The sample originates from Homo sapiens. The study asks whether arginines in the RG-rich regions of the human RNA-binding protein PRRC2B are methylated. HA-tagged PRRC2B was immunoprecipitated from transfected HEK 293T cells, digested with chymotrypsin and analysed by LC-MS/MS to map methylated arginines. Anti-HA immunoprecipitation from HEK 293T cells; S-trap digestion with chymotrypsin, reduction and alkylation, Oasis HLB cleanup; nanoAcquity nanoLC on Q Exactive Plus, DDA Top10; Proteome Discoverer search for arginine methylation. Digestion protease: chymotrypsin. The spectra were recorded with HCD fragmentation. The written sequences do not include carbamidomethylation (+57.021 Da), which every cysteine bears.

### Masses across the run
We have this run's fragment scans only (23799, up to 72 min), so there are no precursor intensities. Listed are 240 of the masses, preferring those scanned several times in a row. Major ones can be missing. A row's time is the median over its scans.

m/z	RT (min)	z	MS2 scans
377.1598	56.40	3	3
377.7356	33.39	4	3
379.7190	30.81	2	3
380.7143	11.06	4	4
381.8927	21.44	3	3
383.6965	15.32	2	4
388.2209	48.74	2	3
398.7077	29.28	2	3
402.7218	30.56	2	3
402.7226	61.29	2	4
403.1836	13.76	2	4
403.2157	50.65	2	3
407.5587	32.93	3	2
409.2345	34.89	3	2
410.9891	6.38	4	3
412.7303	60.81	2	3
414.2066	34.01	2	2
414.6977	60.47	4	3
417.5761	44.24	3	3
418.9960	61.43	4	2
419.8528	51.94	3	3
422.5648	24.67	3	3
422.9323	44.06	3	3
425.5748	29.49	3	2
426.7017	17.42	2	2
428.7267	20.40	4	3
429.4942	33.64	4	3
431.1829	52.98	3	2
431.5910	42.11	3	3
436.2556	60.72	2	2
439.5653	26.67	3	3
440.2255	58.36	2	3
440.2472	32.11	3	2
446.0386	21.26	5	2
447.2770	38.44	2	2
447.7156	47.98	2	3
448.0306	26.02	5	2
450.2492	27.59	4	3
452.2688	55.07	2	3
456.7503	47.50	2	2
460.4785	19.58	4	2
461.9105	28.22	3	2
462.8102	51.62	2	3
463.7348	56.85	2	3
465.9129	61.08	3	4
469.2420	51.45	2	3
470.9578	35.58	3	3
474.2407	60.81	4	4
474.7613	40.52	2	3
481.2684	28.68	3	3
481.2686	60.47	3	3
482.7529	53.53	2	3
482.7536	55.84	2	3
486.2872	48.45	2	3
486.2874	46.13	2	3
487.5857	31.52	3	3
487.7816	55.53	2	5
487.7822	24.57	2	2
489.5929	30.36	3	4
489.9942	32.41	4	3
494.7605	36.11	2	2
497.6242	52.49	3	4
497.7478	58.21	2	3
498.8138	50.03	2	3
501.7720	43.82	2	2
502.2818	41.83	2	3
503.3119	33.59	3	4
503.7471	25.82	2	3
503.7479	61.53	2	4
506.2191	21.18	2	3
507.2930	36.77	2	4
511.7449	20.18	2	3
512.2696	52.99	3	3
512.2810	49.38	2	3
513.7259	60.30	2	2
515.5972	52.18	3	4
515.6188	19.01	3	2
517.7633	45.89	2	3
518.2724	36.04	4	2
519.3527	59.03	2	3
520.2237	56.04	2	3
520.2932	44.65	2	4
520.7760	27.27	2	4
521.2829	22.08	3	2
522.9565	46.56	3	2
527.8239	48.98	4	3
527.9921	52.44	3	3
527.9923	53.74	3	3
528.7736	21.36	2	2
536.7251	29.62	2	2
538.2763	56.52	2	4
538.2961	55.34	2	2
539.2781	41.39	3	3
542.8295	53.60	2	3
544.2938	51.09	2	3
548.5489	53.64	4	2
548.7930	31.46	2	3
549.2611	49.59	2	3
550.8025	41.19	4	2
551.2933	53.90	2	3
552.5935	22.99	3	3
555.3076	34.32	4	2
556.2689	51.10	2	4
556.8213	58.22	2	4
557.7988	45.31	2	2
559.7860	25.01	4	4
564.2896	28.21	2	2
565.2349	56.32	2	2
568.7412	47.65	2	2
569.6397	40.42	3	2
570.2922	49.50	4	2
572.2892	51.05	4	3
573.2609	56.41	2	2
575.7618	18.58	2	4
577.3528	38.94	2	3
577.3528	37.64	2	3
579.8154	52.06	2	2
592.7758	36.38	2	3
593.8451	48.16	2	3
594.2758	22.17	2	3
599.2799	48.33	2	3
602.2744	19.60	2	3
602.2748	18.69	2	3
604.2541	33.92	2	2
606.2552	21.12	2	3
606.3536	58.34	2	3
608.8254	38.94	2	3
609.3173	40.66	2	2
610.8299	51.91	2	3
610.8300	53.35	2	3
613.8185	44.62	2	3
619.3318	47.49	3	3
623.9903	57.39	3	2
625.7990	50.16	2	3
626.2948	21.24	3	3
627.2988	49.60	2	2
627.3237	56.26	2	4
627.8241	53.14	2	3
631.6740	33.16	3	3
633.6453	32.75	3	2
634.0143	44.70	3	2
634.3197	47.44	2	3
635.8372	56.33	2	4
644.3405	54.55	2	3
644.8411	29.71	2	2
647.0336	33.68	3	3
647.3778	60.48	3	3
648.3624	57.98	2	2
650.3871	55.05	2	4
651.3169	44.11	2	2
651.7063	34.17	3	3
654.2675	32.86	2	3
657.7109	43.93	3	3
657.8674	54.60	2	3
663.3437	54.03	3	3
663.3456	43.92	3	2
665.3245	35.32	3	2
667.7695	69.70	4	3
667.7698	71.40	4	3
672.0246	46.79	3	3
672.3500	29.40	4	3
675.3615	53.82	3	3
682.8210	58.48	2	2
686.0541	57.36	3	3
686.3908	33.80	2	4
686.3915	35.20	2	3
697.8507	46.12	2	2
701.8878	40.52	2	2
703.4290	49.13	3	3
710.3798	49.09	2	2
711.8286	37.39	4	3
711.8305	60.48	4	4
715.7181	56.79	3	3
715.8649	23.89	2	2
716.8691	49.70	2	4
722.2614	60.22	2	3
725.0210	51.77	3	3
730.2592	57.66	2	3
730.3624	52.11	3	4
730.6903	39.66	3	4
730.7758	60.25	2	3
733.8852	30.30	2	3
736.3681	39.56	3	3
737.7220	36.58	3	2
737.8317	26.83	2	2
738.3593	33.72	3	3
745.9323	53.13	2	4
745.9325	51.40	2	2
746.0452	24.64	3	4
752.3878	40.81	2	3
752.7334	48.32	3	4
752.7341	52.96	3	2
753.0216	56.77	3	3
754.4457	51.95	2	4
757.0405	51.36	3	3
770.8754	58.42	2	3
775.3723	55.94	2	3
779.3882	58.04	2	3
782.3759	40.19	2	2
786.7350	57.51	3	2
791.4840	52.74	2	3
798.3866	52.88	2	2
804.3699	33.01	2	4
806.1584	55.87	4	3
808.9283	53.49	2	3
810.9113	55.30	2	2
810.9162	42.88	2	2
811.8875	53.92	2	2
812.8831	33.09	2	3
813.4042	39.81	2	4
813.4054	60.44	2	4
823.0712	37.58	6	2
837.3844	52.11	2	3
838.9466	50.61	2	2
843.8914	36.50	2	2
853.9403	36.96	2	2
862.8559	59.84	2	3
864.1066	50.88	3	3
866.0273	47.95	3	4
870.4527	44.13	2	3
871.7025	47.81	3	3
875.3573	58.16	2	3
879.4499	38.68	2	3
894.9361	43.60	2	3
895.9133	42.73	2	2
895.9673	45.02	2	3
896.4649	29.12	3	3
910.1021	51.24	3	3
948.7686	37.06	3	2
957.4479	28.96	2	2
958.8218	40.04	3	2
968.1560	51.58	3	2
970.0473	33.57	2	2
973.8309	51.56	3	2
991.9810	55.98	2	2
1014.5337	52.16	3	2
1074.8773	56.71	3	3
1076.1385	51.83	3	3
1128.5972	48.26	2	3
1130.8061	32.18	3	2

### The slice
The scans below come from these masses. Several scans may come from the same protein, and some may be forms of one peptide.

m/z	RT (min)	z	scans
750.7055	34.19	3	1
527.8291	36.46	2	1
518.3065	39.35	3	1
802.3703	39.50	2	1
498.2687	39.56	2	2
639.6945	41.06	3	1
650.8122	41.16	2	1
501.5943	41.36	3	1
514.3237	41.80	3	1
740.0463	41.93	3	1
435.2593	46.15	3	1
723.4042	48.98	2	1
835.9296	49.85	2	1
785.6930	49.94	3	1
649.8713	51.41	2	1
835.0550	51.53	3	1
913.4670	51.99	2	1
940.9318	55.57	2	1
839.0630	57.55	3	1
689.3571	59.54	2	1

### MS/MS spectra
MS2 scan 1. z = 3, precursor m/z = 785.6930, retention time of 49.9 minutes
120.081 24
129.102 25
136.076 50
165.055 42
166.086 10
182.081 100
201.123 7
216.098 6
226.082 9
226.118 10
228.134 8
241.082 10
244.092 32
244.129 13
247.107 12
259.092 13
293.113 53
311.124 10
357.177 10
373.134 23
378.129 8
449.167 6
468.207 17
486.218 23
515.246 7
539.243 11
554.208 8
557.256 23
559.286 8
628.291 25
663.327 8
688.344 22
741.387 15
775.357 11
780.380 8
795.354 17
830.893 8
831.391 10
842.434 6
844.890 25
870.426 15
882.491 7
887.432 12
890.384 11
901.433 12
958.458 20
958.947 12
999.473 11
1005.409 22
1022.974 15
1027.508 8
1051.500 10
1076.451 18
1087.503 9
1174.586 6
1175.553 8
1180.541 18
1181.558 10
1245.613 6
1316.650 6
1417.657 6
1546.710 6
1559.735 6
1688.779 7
Sequences that fit:
1. [+42.0106]-ADKEAAFDDAVEERVINEEY (confidence 0.99)
Protein: Histone-binding protein RBBP4 (RBBP4, Q09028)
Peak identities:
120.081	imm. F
136.076	imm. Y
182.081	y(1)
216.098	internal-NE-28
226.082	internal-NE-18
228.134	internal-IN
241.082	internal-EE-18
244.092	internal-NE
244.129	internal-DK
259.092	internal-EE
293.113	y(2)-18
311.124	y(2)
357.177	b(3)
373.134	internal-NEE
378.129	internal-FDD
449.167	internal-AFDD
468.207	b(4)-18
486.218	b(4)
539.243	b(5)-18
554.208	y(4)
557.256	b(5)
628.291	b(6)
775.357	b(7)
795.354	b(14)^2
844.890	b(15)^2
890.384	b(8)
901.433	b(16)^2
958.458	b(17)^2
1005.409	b(9)
1022.974	b(18)^2
1051.500	y(8)
1076.451	b(10)
1087.503	b(19)^2
1180.541	y(9)
1688.779	b(15)

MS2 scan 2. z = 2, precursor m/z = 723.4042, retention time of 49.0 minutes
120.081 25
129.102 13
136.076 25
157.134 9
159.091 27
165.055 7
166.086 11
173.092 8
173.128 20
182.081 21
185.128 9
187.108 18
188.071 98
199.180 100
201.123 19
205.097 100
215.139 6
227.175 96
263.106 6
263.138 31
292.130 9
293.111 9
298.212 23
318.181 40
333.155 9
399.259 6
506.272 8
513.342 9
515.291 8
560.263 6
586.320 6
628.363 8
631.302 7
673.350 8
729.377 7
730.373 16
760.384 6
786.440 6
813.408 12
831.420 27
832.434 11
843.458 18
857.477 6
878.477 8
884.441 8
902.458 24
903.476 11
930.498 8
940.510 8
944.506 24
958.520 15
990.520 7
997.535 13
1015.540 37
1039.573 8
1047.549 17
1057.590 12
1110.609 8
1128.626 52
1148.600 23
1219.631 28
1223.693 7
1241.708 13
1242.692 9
Sequences that fit:
1. ILATGSADKTVALW (confidence 0.99)
Protein: Histone-binding protein RBBP4 (RBBP4, Q09028) (or a close relative)
Peak identities:
157.134	internal-LA-28
159.091	imm. W
173.092	internal-AT
173.128	internal-TV-28
185.128	internal-LA
199.180	a(2)
201.123	internal-TV
205.097	y(1)
227.175	b(2)
298.212	b(3)
318.181	y(2)
399.259	b(4)
729.377	b(8)
857.477	b(9)
940.510	b(10)-18
958.520	b(10)
990.520	y(9)
1039.573	b(11)-18
1047.549	y(10)
1057.590	b(11)
1110.609	b(12)-18
1128.626	b(12)
1148.600	y(11)
1219.631	y(12)
1223.693	b(13)-18
1241.708	b(13)

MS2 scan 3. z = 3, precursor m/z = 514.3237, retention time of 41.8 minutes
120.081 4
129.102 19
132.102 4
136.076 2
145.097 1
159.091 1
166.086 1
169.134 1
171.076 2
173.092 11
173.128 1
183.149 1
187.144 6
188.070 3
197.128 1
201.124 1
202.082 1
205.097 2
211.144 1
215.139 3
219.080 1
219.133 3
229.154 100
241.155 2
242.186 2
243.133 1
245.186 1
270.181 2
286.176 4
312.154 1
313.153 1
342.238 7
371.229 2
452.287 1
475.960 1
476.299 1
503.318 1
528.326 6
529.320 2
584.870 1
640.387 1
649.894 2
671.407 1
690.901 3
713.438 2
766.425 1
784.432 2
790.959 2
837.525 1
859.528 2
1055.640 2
Sequences that fit:
1. LKELPVDKLKGVSL selected as M+2 (confidence 0.90)
Protein: rRNA methyltransferase 3, mitochondrial (MRM3, Q9HC36)
Peak identities:
132.102	y(1)
201.124	y(2)-18
219.133	y(2)
242.186	b(2)
371.229	b(3)
475.960	y(13)^3
503.318	y(5)
528.326	y(10)^2
584.870	y(11)^2
640.387	y(12)-18^2
713.438	y(13)^2
859.528	y(8)
1055.640	y(10)

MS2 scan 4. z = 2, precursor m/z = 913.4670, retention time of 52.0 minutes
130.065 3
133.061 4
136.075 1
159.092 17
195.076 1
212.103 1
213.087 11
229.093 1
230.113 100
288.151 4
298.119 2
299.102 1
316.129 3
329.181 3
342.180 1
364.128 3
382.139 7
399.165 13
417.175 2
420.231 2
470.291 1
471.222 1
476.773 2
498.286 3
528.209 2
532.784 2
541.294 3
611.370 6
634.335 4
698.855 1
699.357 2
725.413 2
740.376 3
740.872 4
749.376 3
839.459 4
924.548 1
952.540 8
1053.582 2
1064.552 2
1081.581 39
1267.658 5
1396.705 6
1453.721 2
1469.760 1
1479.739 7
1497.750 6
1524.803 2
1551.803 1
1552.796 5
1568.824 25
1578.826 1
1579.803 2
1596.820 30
Sequences that fit:
1. RMPIINNLEWETVPN (confidence 0.99)
Protein: rRNA methyltransferase 3, mitochondrial (MRM3, Q9HC36)
Peak identities:
133.061	y(1)
159.092	imm. W
212.103	y(2)-18
213.087	y(2)-17
229.093	internal-NN
230.113	y(2)
288.151	b(2)
298.119	internal-EW-18
316.129	internal-EW
329.181	y(3)
342.180	internal-INN
399.165	internal-WET-18
417.175	internal-WET
420.231	b(7)^2
470.291	a(4)
471.222	internal-NNLE
476.773	b(8)^2
498.286	b(4)
532.784	b(9)-17^2
541.294	b(9)^2
611.370	b(5)
634.335	b(10)^2
698.855	b(11)^2
699.357	b(11)^2 isotope
725.413	b(6)
740.376	b(12)-18^2
740.872	b(12)-17^2
749.376	b(12)^2
839.459	b(7)
924.548	a(8)
952.540	b(8)
1053.582	a(9)
1064.552	b(9)-17
1081.581	b(9)
1267.658	b(10)
1396.705	b(11)
1469.760	a(12)
1479.739	b(12)-18
1497.750	b(12)
1568.824	a(13)
1579.803	b(13)-17
1596.820	b(13)

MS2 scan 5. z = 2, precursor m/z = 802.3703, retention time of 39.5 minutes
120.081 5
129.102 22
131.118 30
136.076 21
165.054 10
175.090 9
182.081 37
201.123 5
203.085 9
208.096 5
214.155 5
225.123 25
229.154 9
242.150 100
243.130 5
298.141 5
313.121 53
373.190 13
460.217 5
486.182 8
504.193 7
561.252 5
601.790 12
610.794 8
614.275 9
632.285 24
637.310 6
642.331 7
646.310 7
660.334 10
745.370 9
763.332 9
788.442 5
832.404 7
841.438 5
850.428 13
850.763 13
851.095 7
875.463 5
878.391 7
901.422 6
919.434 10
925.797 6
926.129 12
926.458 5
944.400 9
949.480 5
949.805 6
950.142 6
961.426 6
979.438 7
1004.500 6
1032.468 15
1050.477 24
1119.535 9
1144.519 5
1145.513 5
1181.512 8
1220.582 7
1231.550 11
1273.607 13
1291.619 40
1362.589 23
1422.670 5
Sequences that fit:
1. LQMSSLKSEDTAMY (confidence 0.99)
Peak identities:
136.076	imm. Y
175.090	internal-AM-28
182.081	y(1)
201.123	internal-SL
203.085	internal-AM
214.155	a(2)
225.123	b(2)-17
242.150	b(2)
313.121	y(2)
373.190	b(3)
601.790	b(11)-18^2
610.794	b(11)^2
637.310	b(12)-18^2
642.331	b(6)-18
646.310	b(12)^2
660.334	b(6)
875.463	b(8)
944.400	y(8)
1004.500	b(9)
1119.535	b(10)
1144.519	y(10)
1145.513	y(10) isotope
1220.582	b(11)
1231.550	y(11)
1273.607	b(12)-18
1291.619	b(12)
1362.589	y(12)
1422.670	b(13)

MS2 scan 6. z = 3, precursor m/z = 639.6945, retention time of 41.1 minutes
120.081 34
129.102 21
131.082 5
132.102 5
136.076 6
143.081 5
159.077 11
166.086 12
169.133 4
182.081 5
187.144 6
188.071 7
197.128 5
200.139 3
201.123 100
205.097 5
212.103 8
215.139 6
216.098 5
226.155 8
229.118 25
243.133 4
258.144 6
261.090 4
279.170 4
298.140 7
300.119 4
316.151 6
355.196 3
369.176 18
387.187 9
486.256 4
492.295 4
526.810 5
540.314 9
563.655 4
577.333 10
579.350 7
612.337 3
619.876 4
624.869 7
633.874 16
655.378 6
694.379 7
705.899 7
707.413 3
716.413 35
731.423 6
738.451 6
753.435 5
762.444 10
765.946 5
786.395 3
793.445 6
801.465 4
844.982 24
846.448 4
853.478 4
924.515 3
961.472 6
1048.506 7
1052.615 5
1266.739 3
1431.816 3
Sequences that fit:
1. DISAVPKEGKVVDAKTIF (confidence 0.99)
Protein: Histone-binding protein RBBP4 (RBBP4, Q09028)
Peak identities:
120.081	imm. F
131.082	internal-SA-28
159.077	internal-SA
166.086	y(1)
169.133	internal-VP-28
187.144	internal-TI-28
197.128	internal-VP
200.139	internal-AK
201.123	a(2)
215.139	internal-TI
226.155	internal-PK
229.118	b(2)
258.144	internal-KE
279.170	y(2)
298.140	b(3)-18
316.151	b(3)
355.196	internal-PKE
369.176	b(4)-18
387.187	b(4)
486.256	b(5)
540.314	internal-PKEGK
563.655	y(16)^3
579.350	y(5)
694.379	y(6)
707.413	y(13)-18^2
716.413	y(13)^2
765.946	y(14)^2
793.445	y(7)
801.465	y(15)^2
844.982	y(16)^2
1431.816	y(13)

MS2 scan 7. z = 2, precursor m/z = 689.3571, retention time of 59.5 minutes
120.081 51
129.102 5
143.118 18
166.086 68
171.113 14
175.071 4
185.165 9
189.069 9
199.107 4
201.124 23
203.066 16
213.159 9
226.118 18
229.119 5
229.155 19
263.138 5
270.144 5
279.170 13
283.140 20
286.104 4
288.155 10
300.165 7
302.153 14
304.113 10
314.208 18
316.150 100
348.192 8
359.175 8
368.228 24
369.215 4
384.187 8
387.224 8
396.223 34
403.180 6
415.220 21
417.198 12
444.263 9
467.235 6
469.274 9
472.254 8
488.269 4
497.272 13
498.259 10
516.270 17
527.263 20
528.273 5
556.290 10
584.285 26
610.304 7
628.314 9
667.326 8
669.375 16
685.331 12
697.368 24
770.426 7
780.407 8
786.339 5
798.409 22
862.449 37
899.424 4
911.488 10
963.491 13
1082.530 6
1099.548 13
Sequences that fit:
1. SDLVTPQGIMGIF (confidence 0.99)
Protein: rRNA methyltransferase 3, mitochondrial (MRM3, Q9HC36)
Peak identities:
120.081	imm. F
143.118	internal-GI-28
166.086	y(1)
171.113	internal-GI
175.071	a(2)
185.165	internal-LV-28
189.069	internal-MG
199.107	internal-TP
201.124	internal-VT
203.066	b(2)
213.159	internal-LV
226.118	internal-PQ
229.119	internal-DL
279.170	y(2)
283.140	internal-PQG
288.155	a(3)
302.153	internal-GIM
314.208	internal-LVT
316.150	b(3)
359.175	internal-GIMG
384.187	internal-TPQG
387.224	a(4)
396.223	internal-PQGI
415.220	b(4)
467.235	y(4)
488.269	a(5)
498.259	b(5)-18
516.270	b(5)
527.263	internal-PQGIM
584.285	internal-PQGIMG
798.409	b(8)
862.449	y(8)
911.488	b(9)
963.491	y(9)
1082.530	b(11)-17
1099.548	b(11)

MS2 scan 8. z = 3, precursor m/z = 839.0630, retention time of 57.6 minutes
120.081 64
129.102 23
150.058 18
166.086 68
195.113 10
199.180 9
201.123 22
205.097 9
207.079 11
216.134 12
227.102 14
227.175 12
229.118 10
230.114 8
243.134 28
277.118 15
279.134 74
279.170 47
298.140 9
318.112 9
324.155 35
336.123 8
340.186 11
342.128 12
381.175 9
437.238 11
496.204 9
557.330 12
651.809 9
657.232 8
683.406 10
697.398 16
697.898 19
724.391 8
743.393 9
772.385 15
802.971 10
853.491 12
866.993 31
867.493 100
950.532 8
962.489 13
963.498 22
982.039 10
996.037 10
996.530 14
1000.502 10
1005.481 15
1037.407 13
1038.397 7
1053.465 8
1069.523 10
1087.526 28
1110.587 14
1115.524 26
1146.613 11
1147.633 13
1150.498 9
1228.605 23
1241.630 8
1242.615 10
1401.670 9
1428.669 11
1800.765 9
Sequences that fit:
1. DLSKIGEEQSPEDAEDGPPELLF (confidence 0.80)
2. DLSKIGEEQSPEADEDGPPELLF (confidence 0.10)
Two adjacent residues could be the other way round.
Protein: Histone-binding protein RBBP4 (RBBP4, Q09028), if the peptide is right
Peak identities, assuming the first:
120.081	imm. F
166.086	y(1)
201.123	a(2)
229.118	b(2)
279.170	y(2)
298.140	b(3)-18
324.155	internal-PPE
340.186	internal-PEL
342.128	internal-PED
381.175	internal-GPPE
437.238	internal-PPEL
557.330	b(5)
657.232	internal-PEDAED
697.398	y(6)-18
743.393	b(7)
1000.502	b(9)
1053.465	b(20)-18^2
1069.523	b(10)-18
1087.526	b(10)
1800.765	b(17)

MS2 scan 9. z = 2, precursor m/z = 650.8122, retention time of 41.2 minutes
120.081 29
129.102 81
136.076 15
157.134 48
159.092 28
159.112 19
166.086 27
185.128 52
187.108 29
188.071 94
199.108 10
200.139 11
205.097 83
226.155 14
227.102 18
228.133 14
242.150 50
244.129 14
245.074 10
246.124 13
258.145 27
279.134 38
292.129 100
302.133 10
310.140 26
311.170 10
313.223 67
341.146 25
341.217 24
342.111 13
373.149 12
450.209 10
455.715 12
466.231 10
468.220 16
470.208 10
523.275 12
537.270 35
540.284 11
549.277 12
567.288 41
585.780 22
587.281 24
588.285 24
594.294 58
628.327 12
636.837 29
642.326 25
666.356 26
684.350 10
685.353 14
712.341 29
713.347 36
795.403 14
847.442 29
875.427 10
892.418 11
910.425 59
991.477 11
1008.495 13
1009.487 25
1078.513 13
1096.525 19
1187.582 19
Sequences that fit:
1. TGHTAVVEDVSW (confidence 0.99)
Protein: Histone-binding protein RBBP4 (RBBP4, Q09028)
Peak identities:
159.092	imm. W
205.097	y(1)
292.129	y(2)
302.133	internal-DVS
450.209	b(5)-18
455.715	b(9)^2
468.220	b(5)
549.277	b(6)-18
567.288	b(6)
666.356	b(7)
795.403	b(8)
892.418	b(9)-18
910.425	b(9)
991.477	b(10)-18
1009.487	b(10)
1078.513	b(11)-18
1096.525	b(11)

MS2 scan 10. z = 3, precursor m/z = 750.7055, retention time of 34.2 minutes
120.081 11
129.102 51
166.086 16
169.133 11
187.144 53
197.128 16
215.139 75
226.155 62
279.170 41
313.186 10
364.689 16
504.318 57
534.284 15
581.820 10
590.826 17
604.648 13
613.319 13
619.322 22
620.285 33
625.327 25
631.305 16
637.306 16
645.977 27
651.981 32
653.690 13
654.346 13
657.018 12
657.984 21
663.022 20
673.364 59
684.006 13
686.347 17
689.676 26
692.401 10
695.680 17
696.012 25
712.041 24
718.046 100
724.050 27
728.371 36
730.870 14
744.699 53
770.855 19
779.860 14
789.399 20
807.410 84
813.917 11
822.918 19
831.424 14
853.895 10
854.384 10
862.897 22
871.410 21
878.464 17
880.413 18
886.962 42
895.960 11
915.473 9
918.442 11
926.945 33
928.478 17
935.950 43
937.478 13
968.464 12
Sequences that fit: unassigned

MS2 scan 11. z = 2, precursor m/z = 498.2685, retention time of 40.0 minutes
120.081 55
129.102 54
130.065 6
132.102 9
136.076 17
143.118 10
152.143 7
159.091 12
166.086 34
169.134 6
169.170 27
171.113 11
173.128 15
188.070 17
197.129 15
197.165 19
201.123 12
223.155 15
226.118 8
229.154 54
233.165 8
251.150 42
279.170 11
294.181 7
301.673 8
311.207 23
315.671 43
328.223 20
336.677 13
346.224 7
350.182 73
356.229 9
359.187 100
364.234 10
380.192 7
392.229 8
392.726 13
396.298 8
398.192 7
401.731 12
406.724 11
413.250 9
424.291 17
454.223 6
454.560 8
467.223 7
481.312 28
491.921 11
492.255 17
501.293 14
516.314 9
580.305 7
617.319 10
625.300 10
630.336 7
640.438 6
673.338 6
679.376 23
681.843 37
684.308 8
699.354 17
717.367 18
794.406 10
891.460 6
Sequences that fit:
1. HLLHESLF (confidence 0.99)
Protein: Histone-binding protein RBBP4 (RBBP4, Q09028) (or a close relative)
Peak identities:
120.081	imm. F
166.086	y(1)
173.128	internal-SL-28
201.123	internal-SL
223.155	a(2)
251.150	b(2)
279.170	y(2)
315.671	b(5)^2
346.224	b(3)-18
350.182	b(6)-18^2
359.187	b(6)^2
364.234	b(3)
380.192	internal-LHE
406.724	b(7)-18^2
467.223	internal-LHES
501.293	b(4)
630.336	b(5)
699.354	b(6)-18
717.367	b(6)

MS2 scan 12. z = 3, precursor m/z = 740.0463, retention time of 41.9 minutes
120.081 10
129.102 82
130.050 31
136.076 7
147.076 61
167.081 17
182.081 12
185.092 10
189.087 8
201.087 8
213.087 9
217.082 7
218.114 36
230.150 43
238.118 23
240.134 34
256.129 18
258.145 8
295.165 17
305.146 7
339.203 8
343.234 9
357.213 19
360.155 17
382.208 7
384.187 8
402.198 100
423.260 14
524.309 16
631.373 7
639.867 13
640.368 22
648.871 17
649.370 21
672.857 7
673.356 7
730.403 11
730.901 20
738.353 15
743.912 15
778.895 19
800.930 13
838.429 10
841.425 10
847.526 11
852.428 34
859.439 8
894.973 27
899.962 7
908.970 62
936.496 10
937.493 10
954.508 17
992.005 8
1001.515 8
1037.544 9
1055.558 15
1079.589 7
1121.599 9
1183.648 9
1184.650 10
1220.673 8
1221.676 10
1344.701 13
Sequences that fit:
1. SEGGPPGRPKPGAGVPDFLPSAQ (confidence 0.90)
Protein: Zinc finger CCCH domain-containing protein 4 (ZC3H4, Q9UPT8)
Peak identities:
120.081	imm. F
130.050	y(1)-17
147.076	y(1)
189.087	a(2)
201.087	y(2)-17
217.082	b(2)
218.114	y(2)
238.118	internal-PSA-18
256.129	internal-PSA
305.146	y(3)
360.155	internal-PDF
382.208	internal-PGAGV
384.187	y(4)-18
402.198	y(4)
672.857	b(15)^2
673.356	b(15)^2 isotope
738.353	b(8)
778.895	b(17)^2
852.428	b(18)^2
899.962	b(19)-18^2
908.970	b(19)^2
992.005	b(21)-18^2
1344.701	b(15)

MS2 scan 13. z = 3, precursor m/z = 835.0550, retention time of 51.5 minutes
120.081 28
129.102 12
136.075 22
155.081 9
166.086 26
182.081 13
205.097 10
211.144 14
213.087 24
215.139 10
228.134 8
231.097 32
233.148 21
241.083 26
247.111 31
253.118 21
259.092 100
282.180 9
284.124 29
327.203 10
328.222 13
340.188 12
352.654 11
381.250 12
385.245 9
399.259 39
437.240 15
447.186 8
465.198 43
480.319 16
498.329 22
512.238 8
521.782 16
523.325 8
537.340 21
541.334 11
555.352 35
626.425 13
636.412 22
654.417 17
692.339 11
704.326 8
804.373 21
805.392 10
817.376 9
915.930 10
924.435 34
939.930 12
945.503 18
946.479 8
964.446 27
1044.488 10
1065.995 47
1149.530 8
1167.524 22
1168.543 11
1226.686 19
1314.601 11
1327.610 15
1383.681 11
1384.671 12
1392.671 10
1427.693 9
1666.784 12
Sequences that fit:
1. EELPGEPGEHLFPEHPLEPDSF selected as M+1 (confidence 0.90)
Protein: Zinc finger CCCH domain-containing protein 4 (ZC3H4, Q9UPT8)
Peak identities:
120.081	imm. F
166.086	y(1)
231.097	a(2)
241.083	b(2)-18
253.118	y(2)
259.092	b(2)
284.124	internal-PGE
340.188	internal-ELP
437.240	internal-PLEP
447.186	y(4)-18
465.198	y(4)
804.373	y(7)
924.435	y(16)^2
1065.995	y(19)^2
1149.530	y(10)-18
1167.524	y(10)
1314.601	y(11)
1427.693	y(12)

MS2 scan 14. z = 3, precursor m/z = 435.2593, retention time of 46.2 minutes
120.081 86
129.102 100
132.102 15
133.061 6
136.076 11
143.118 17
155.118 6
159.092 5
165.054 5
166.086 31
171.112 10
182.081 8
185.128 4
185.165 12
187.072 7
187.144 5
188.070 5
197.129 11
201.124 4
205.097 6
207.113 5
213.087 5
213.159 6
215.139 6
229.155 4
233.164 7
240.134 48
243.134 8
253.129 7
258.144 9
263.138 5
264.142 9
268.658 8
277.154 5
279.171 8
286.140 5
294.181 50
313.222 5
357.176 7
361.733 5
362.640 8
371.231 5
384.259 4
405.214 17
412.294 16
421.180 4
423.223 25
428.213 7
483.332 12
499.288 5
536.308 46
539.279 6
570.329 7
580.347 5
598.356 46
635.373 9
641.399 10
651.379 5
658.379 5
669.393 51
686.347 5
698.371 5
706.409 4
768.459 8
Sequences that fit:
1. KLAVADAVIEKF (confidence 0.99)
Protein: Tryptophan--tRNA ligase, mitochondrial (WARS2, Q9UGM6)
Peak identities:
120.081	imm. F
143.118	internal-AV-28
166.086	y(1)
171.112	internal-AV
185.128	internal-LA
185.165	internal-VI-28
187.072	internal-AD
213.159	internal-VI
215.139	internal-IE-28
233.164	b(5)-18^2
240.134	internal-EK-18
243.134	internal-IE
258.144	internal-EK
268.658	y(4)^2
277.154	y(2)-17
286.140	internal-VAD
294.181	y(2)
313.222	b(3)
357.176	internal-AVAD
371.231	internal-IEK
405.214	y(3)-18
412.294	b(4)
423.223	y(3)
483.332	b(5)
536.308	y(4)
580.347	b(6)-18
598.356	b(6)
635.373	y(5)
641.399	a(7)
651.379	b(7)-18
669.393	b(7)
706.409	y(6)
768.459	b(8)

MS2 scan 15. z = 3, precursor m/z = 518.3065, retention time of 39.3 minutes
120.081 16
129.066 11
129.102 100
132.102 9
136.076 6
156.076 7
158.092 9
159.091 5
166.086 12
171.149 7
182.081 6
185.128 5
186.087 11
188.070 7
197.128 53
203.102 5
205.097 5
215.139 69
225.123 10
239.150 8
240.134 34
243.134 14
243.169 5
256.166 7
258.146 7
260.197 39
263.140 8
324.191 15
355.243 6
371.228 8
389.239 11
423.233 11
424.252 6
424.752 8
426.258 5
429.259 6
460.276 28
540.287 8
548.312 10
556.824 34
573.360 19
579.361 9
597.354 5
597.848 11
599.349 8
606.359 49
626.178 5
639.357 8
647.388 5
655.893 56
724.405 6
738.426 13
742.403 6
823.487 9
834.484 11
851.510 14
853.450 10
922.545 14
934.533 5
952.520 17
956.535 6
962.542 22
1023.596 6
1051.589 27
Sequences that fit:
1. EIVVRPTGQLAEKL (confidence 0.99)
Protein: Zinc finger CCCH domain-containing protein 4 (ZC3H4, Q9UPT8)
Peak identities:
132.102	y(1)
158.092	internal-GQ-28
185.128	internal-LA
186.087	internal-GQ
215.139	a(2)
225.123	b(2)-18
240.134	internal-EK-18
243.134	b(2)
243.169	y(2)-17
258.146	internal-EK
260.197	y(2)
324.191	b(3)-18
355.243	internal-VVR
371.228	y(3)-18
389.239	y(3)
460.276	y(4)
548.312	y(10)-17^2
556.824	y(10)^2
573.360	y(5)
579.361	b(5)-18
597.354	y(11)-18^2
597.848	y(11)-17^2
606.359	y(11)^2
655.893	y(12)^2
834.484	b(8)-18
956.535	y(9)
962.542	b(9)-18

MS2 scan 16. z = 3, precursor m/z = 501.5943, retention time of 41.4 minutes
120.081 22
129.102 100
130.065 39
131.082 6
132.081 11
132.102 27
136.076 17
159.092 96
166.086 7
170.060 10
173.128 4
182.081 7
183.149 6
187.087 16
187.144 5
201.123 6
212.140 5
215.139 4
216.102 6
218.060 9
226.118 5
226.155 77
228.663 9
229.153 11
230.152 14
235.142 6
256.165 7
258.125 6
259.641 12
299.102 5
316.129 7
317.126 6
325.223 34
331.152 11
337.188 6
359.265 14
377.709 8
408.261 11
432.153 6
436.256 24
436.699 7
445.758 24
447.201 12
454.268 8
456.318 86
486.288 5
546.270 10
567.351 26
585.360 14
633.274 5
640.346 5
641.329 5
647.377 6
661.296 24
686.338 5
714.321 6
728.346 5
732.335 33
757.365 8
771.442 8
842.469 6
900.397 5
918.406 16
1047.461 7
Sequences that fit:
1. TKGCVDAWEPKVL (confidence 0.99)
Protein: rRNA methyltransferase 3, mitochondrial (MRM3, Q9HC36)
Peak identities:
132.102	y(1)
159.092	imm. W
212.140	b(2)-18
218.060	internal-GC
226.155	internal-PK
228.663	y(4)^2
230.152	b(2)
258.125	internal-AW
316.129	internal-WE
317.126	internal-GCV
325.223	internal-PKV
331.152	b(6)^2
359.265	y(3)
377.709	y(6)-17^2
432.153	internal-GCVD
447.201	b(4)
454.268	internal-EPKV
456.318	y(4)
546.270	b(5)
567.351	y(5)-18
585.360	y(5)
661.296	b(6)
686.338	b(12)^2
714.321	b(7)-18
732.335	b(7)
771.442	y(6)
842.469	y(7)
900.397	b(8)-18
918.406	b(8)
1047.461	b(9)

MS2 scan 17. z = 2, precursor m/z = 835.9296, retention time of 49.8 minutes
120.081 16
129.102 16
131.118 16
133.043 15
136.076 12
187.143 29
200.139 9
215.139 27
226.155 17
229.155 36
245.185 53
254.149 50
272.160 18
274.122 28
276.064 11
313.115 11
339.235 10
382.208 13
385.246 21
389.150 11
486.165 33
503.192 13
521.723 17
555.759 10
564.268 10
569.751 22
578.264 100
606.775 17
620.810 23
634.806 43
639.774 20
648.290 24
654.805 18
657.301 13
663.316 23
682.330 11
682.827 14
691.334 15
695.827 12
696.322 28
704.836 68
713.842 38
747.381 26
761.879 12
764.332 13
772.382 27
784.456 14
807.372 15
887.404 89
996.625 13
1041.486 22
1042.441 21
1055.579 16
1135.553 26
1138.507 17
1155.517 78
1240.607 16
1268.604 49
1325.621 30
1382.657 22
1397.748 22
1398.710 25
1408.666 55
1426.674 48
Sequences that fit:
1. ICDNLRDPGNLGTIL (confidence 0.99)
Protein: rRNA methyltransferase 3, mitochondrial (MRM3, Q9HC36)
Peak identities:
133.043	imm. C(cam)
187.143	internal-TI-28
215.139	internal-TI
245.185	y(2)
254.149	internal-LGT-18
272.160	internal-LGT
274.122	b(2)
276.064	internal-CD
382.208	internal-PGNL
385.246	y(4)-18
389.150	b(3)
486.165	b(4)-17
503.192	b(4)
569.751	b(10)-17^2
578.264	b(10)^2
634.806	b(11)^2
654.805	b(12)-17^2
663.316	b(12)^2
704.836	b(13)-18^2
713.842	b(13)^2
772.382	b(6)
784.456	y(8)
887.404	b(7)
1041.486	b(9)
1055.579	y(10)
1155.517	b(10)
1240.607	a(11)
1268.604	b(11)
1325.621	b(12)
1397.748	y(13)
1408.666	b(13)-18
1426.674	b(13)

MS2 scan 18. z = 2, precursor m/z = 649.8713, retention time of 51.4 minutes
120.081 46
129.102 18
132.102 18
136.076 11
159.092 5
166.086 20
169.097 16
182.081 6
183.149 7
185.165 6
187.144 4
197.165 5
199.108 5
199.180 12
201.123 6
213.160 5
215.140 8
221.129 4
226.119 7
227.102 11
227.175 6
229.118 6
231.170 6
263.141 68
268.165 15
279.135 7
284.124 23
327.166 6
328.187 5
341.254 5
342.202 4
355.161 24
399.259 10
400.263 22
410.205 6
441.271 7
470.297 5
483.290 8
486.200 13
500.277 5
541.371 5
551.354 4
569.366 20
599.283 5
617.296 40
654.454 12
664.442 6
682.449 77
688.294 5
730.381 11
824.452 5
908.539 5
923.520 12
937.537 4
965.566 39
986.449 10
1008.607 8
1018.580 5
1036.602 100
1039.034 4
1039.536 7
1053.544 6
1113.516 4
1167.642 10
Sequences that fit:
1. KLVEVIPEGAML (confidence 0.99)
Protein: Threonylcarbamoyladenosine tRNA methylthiotransferase (CDKAL1, Q5VV42)
Peak identities:
132.102	y(1)
185.165	internal-LV-28
199.108	internal-PE-28
201.123	internal-VE-28
213.160	internal-LV
227.102	internal-PE
229.118	internal-VE
263.141	y(2)
284.124	internal-PEG
328.187	internal-VEV
341.254	b(3)
342.202	internal-LVE
355.161	internal-PEGA
441.271	internal-LVEV
470.297	b(4)
483.290	b(9)^2
486.200	internal-PEGAM
541.371	a(5)
551.354	b(5)-18
569.366	b(5)
599.283	y(6)-18
617.296	y(6)
654.454	a(6)
664.442	b(6)-18
682.449	b(6)
730.381	y(7)
908.539	b(8)
965.566	b(9)
1008.607	a(10)
1036.602	b(10)
1167.642	b(11)

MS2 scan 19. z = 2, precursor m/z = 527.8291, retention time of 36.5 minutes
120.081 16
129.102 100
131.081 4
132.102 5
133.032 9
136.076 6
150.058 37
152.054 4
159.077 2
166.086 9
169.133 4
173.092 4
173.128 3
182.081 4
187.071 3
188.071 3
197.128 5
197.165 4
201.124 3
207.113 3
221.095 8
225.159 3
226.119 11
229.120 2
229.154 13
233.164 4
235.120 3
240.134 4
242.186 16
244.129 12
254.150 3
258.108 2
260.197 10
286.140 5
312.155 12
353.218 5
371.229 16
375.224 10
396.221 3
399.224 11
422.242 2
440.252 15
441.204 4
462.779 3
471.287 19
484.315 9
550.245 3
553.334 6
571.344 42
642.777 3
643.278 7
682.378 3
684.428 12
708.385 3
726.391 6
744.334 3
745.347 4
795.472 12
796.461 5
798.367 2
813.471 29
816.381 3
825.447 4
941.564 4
Sequences that fit:
1. LKELPVDKL (confidence 0.99)
Protein: rRNA methyltransferase 3, mitochondrial (MRM3, Q9HC36)
Peak identities:
132.102	y(1)
225.159	b(2)-17
242.186	b(2)
260.197	y(2)
312.155	internal-PVD
353.218	b(3)-18
371.229	b(3)
375.224	y(3)
440.252	internal-PVDK
471.287	y(8)^2
484.315	b(4)
553.334	y(5)-18
571.344	y(5)
684.428	y(6)
813.471	y(7)
941.564	y(8)

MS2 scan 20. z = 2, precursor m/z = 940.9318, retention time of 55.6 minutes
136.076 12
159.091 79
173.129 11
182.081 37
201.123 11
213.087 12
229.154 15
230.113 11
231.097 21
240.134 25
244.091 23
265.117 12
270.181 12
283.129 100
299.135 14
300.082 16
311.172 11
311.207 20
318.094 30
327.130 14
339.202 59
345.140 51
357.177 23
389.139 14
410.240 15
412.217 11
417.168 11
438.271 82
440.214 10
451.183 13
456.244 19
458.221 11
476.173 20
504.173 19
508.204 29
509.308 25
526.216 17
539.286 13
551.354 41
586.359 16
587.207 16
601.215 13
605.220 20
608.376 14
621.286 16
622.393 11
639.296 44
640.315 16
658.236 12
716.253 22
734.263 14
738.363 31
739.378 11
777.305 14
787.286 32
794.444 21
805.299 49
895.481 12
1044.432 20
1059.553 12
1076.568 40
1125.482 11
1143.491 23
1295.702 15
Sequences that fit:
1. DSDWTEAPAAVVIGGETY (confidence 0.99)
Protein: rRNA methyltransferase 3, mitochondrial (MRM3, Q9HC36)
Peak identities:
136.076	imm. Y
159.091	imm. W
182.081	y(1)
213.087	internal-TE-18
231.097	internal-TE
240.134	internal-APA
244.091	internal-GGE
265.117	y(2)-18
270.181	internal-AVV
283.129	y(2)
300.082	b(3)-18
311.172	internal-APAA
318.094	b(3)
339.202	internal-PAAV
345.140	internal-GGET
357.177	internal-IGGE
438.271	internal-PAAVV
451.183	y(4)-18
504.173	b(4)
508.204	y(5)-18
526.216	y(5)
551.354	internal-PAAVVI
587.207	b(5)-18
605.220	b(5)
621.286	y(6)-18
639.296	y(6)
716.253	b(6)-18
734.263	b(6)
738.363	y(7)
777.305	a(7)
787.286	b(7)-18
805.299	b(7)
1044.432	b(10)
1076.568	y(11)
1125.482	b(11)-18
1143.491	b(11)

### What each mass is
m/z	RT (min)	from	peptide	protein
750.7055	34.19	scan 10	no label	-
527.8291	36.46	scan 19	LKELPVDKL	MRM3
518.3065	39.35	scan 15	EIVVRPTGQLAEKL	ZC3H4
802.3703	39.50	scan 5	LQMSSLKSEDTAMY	-
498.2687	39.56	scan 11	HLLHESLF	RBBP4 (or a close relative)
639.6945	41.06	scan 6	DISAVPKEGKVVDAKTIF	RBBP4
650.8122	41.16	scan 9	TGHTAVVEDVSW	RBBP4
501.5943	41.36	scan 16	TKGCVDAWEPKVL	MRM3
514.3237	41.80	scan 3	LKELPVDKLKGVSL selected as M+2	MRM3
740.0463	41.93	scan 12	SEGGPPGRPKPGAGVPDFLPSAQ	ZC3H4
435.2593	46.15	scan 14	KLAVADAVIEKF	WARS2
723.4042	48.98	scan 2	ILATGSADKTVALW	RBBP4 (or a close relative)
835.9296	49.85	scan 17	ICDNLRDPGNLGTIL	MRM3
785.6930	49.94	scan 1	[+42.0106]-ADKEAAFDDAVEERVINEEY	RBBP4
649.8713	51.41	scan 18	KLVEVIPEGAML	CDKAL1
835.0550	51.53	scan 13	EELPGEPGEHLFPEHPLEPDSF selected as M+1	ZC3H4
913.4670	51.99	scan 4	RMPIINNLEWETVPN	MRM3
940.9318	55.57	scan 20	DSDWTEAPAAVVIGGETY	MRM3
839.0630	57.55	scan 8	DLSKIGEEQSPEDAEDGPPELLF (uncertain)	RBBP4, if the peptide is right
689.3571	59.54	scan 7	SDLVTPQGIMGIF	MRM3

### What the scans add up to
- Scans 1, 2, 6, 9 and 11: 5 peptides of Histone-binding protein RBBP4 (RBBP4, Q09028). These scans cover residues 2-21, 206-243 and 288-301 of its 425 residues. 2 of the peptides could also come from a close relative. Scan 8 may belong here too.
- Scans 3, 4, 7, 16, 17, 19 and 20: 7 peptides of rRNA methyltransferase 3, mitochondrial (MRM3, Q9HC36). These scans cover residues 152-165, 177-189, 213-227, 241-253, 262-276 and 343-360 of its 420 residues.
- Scans 12, 13 and 15: 3 peptides of Zinc finger CCCH domain-containing protein 4 (ZC3H4, Q9UPT8). These scans cover residues 585-598 and 722-766 of its 1303 residues.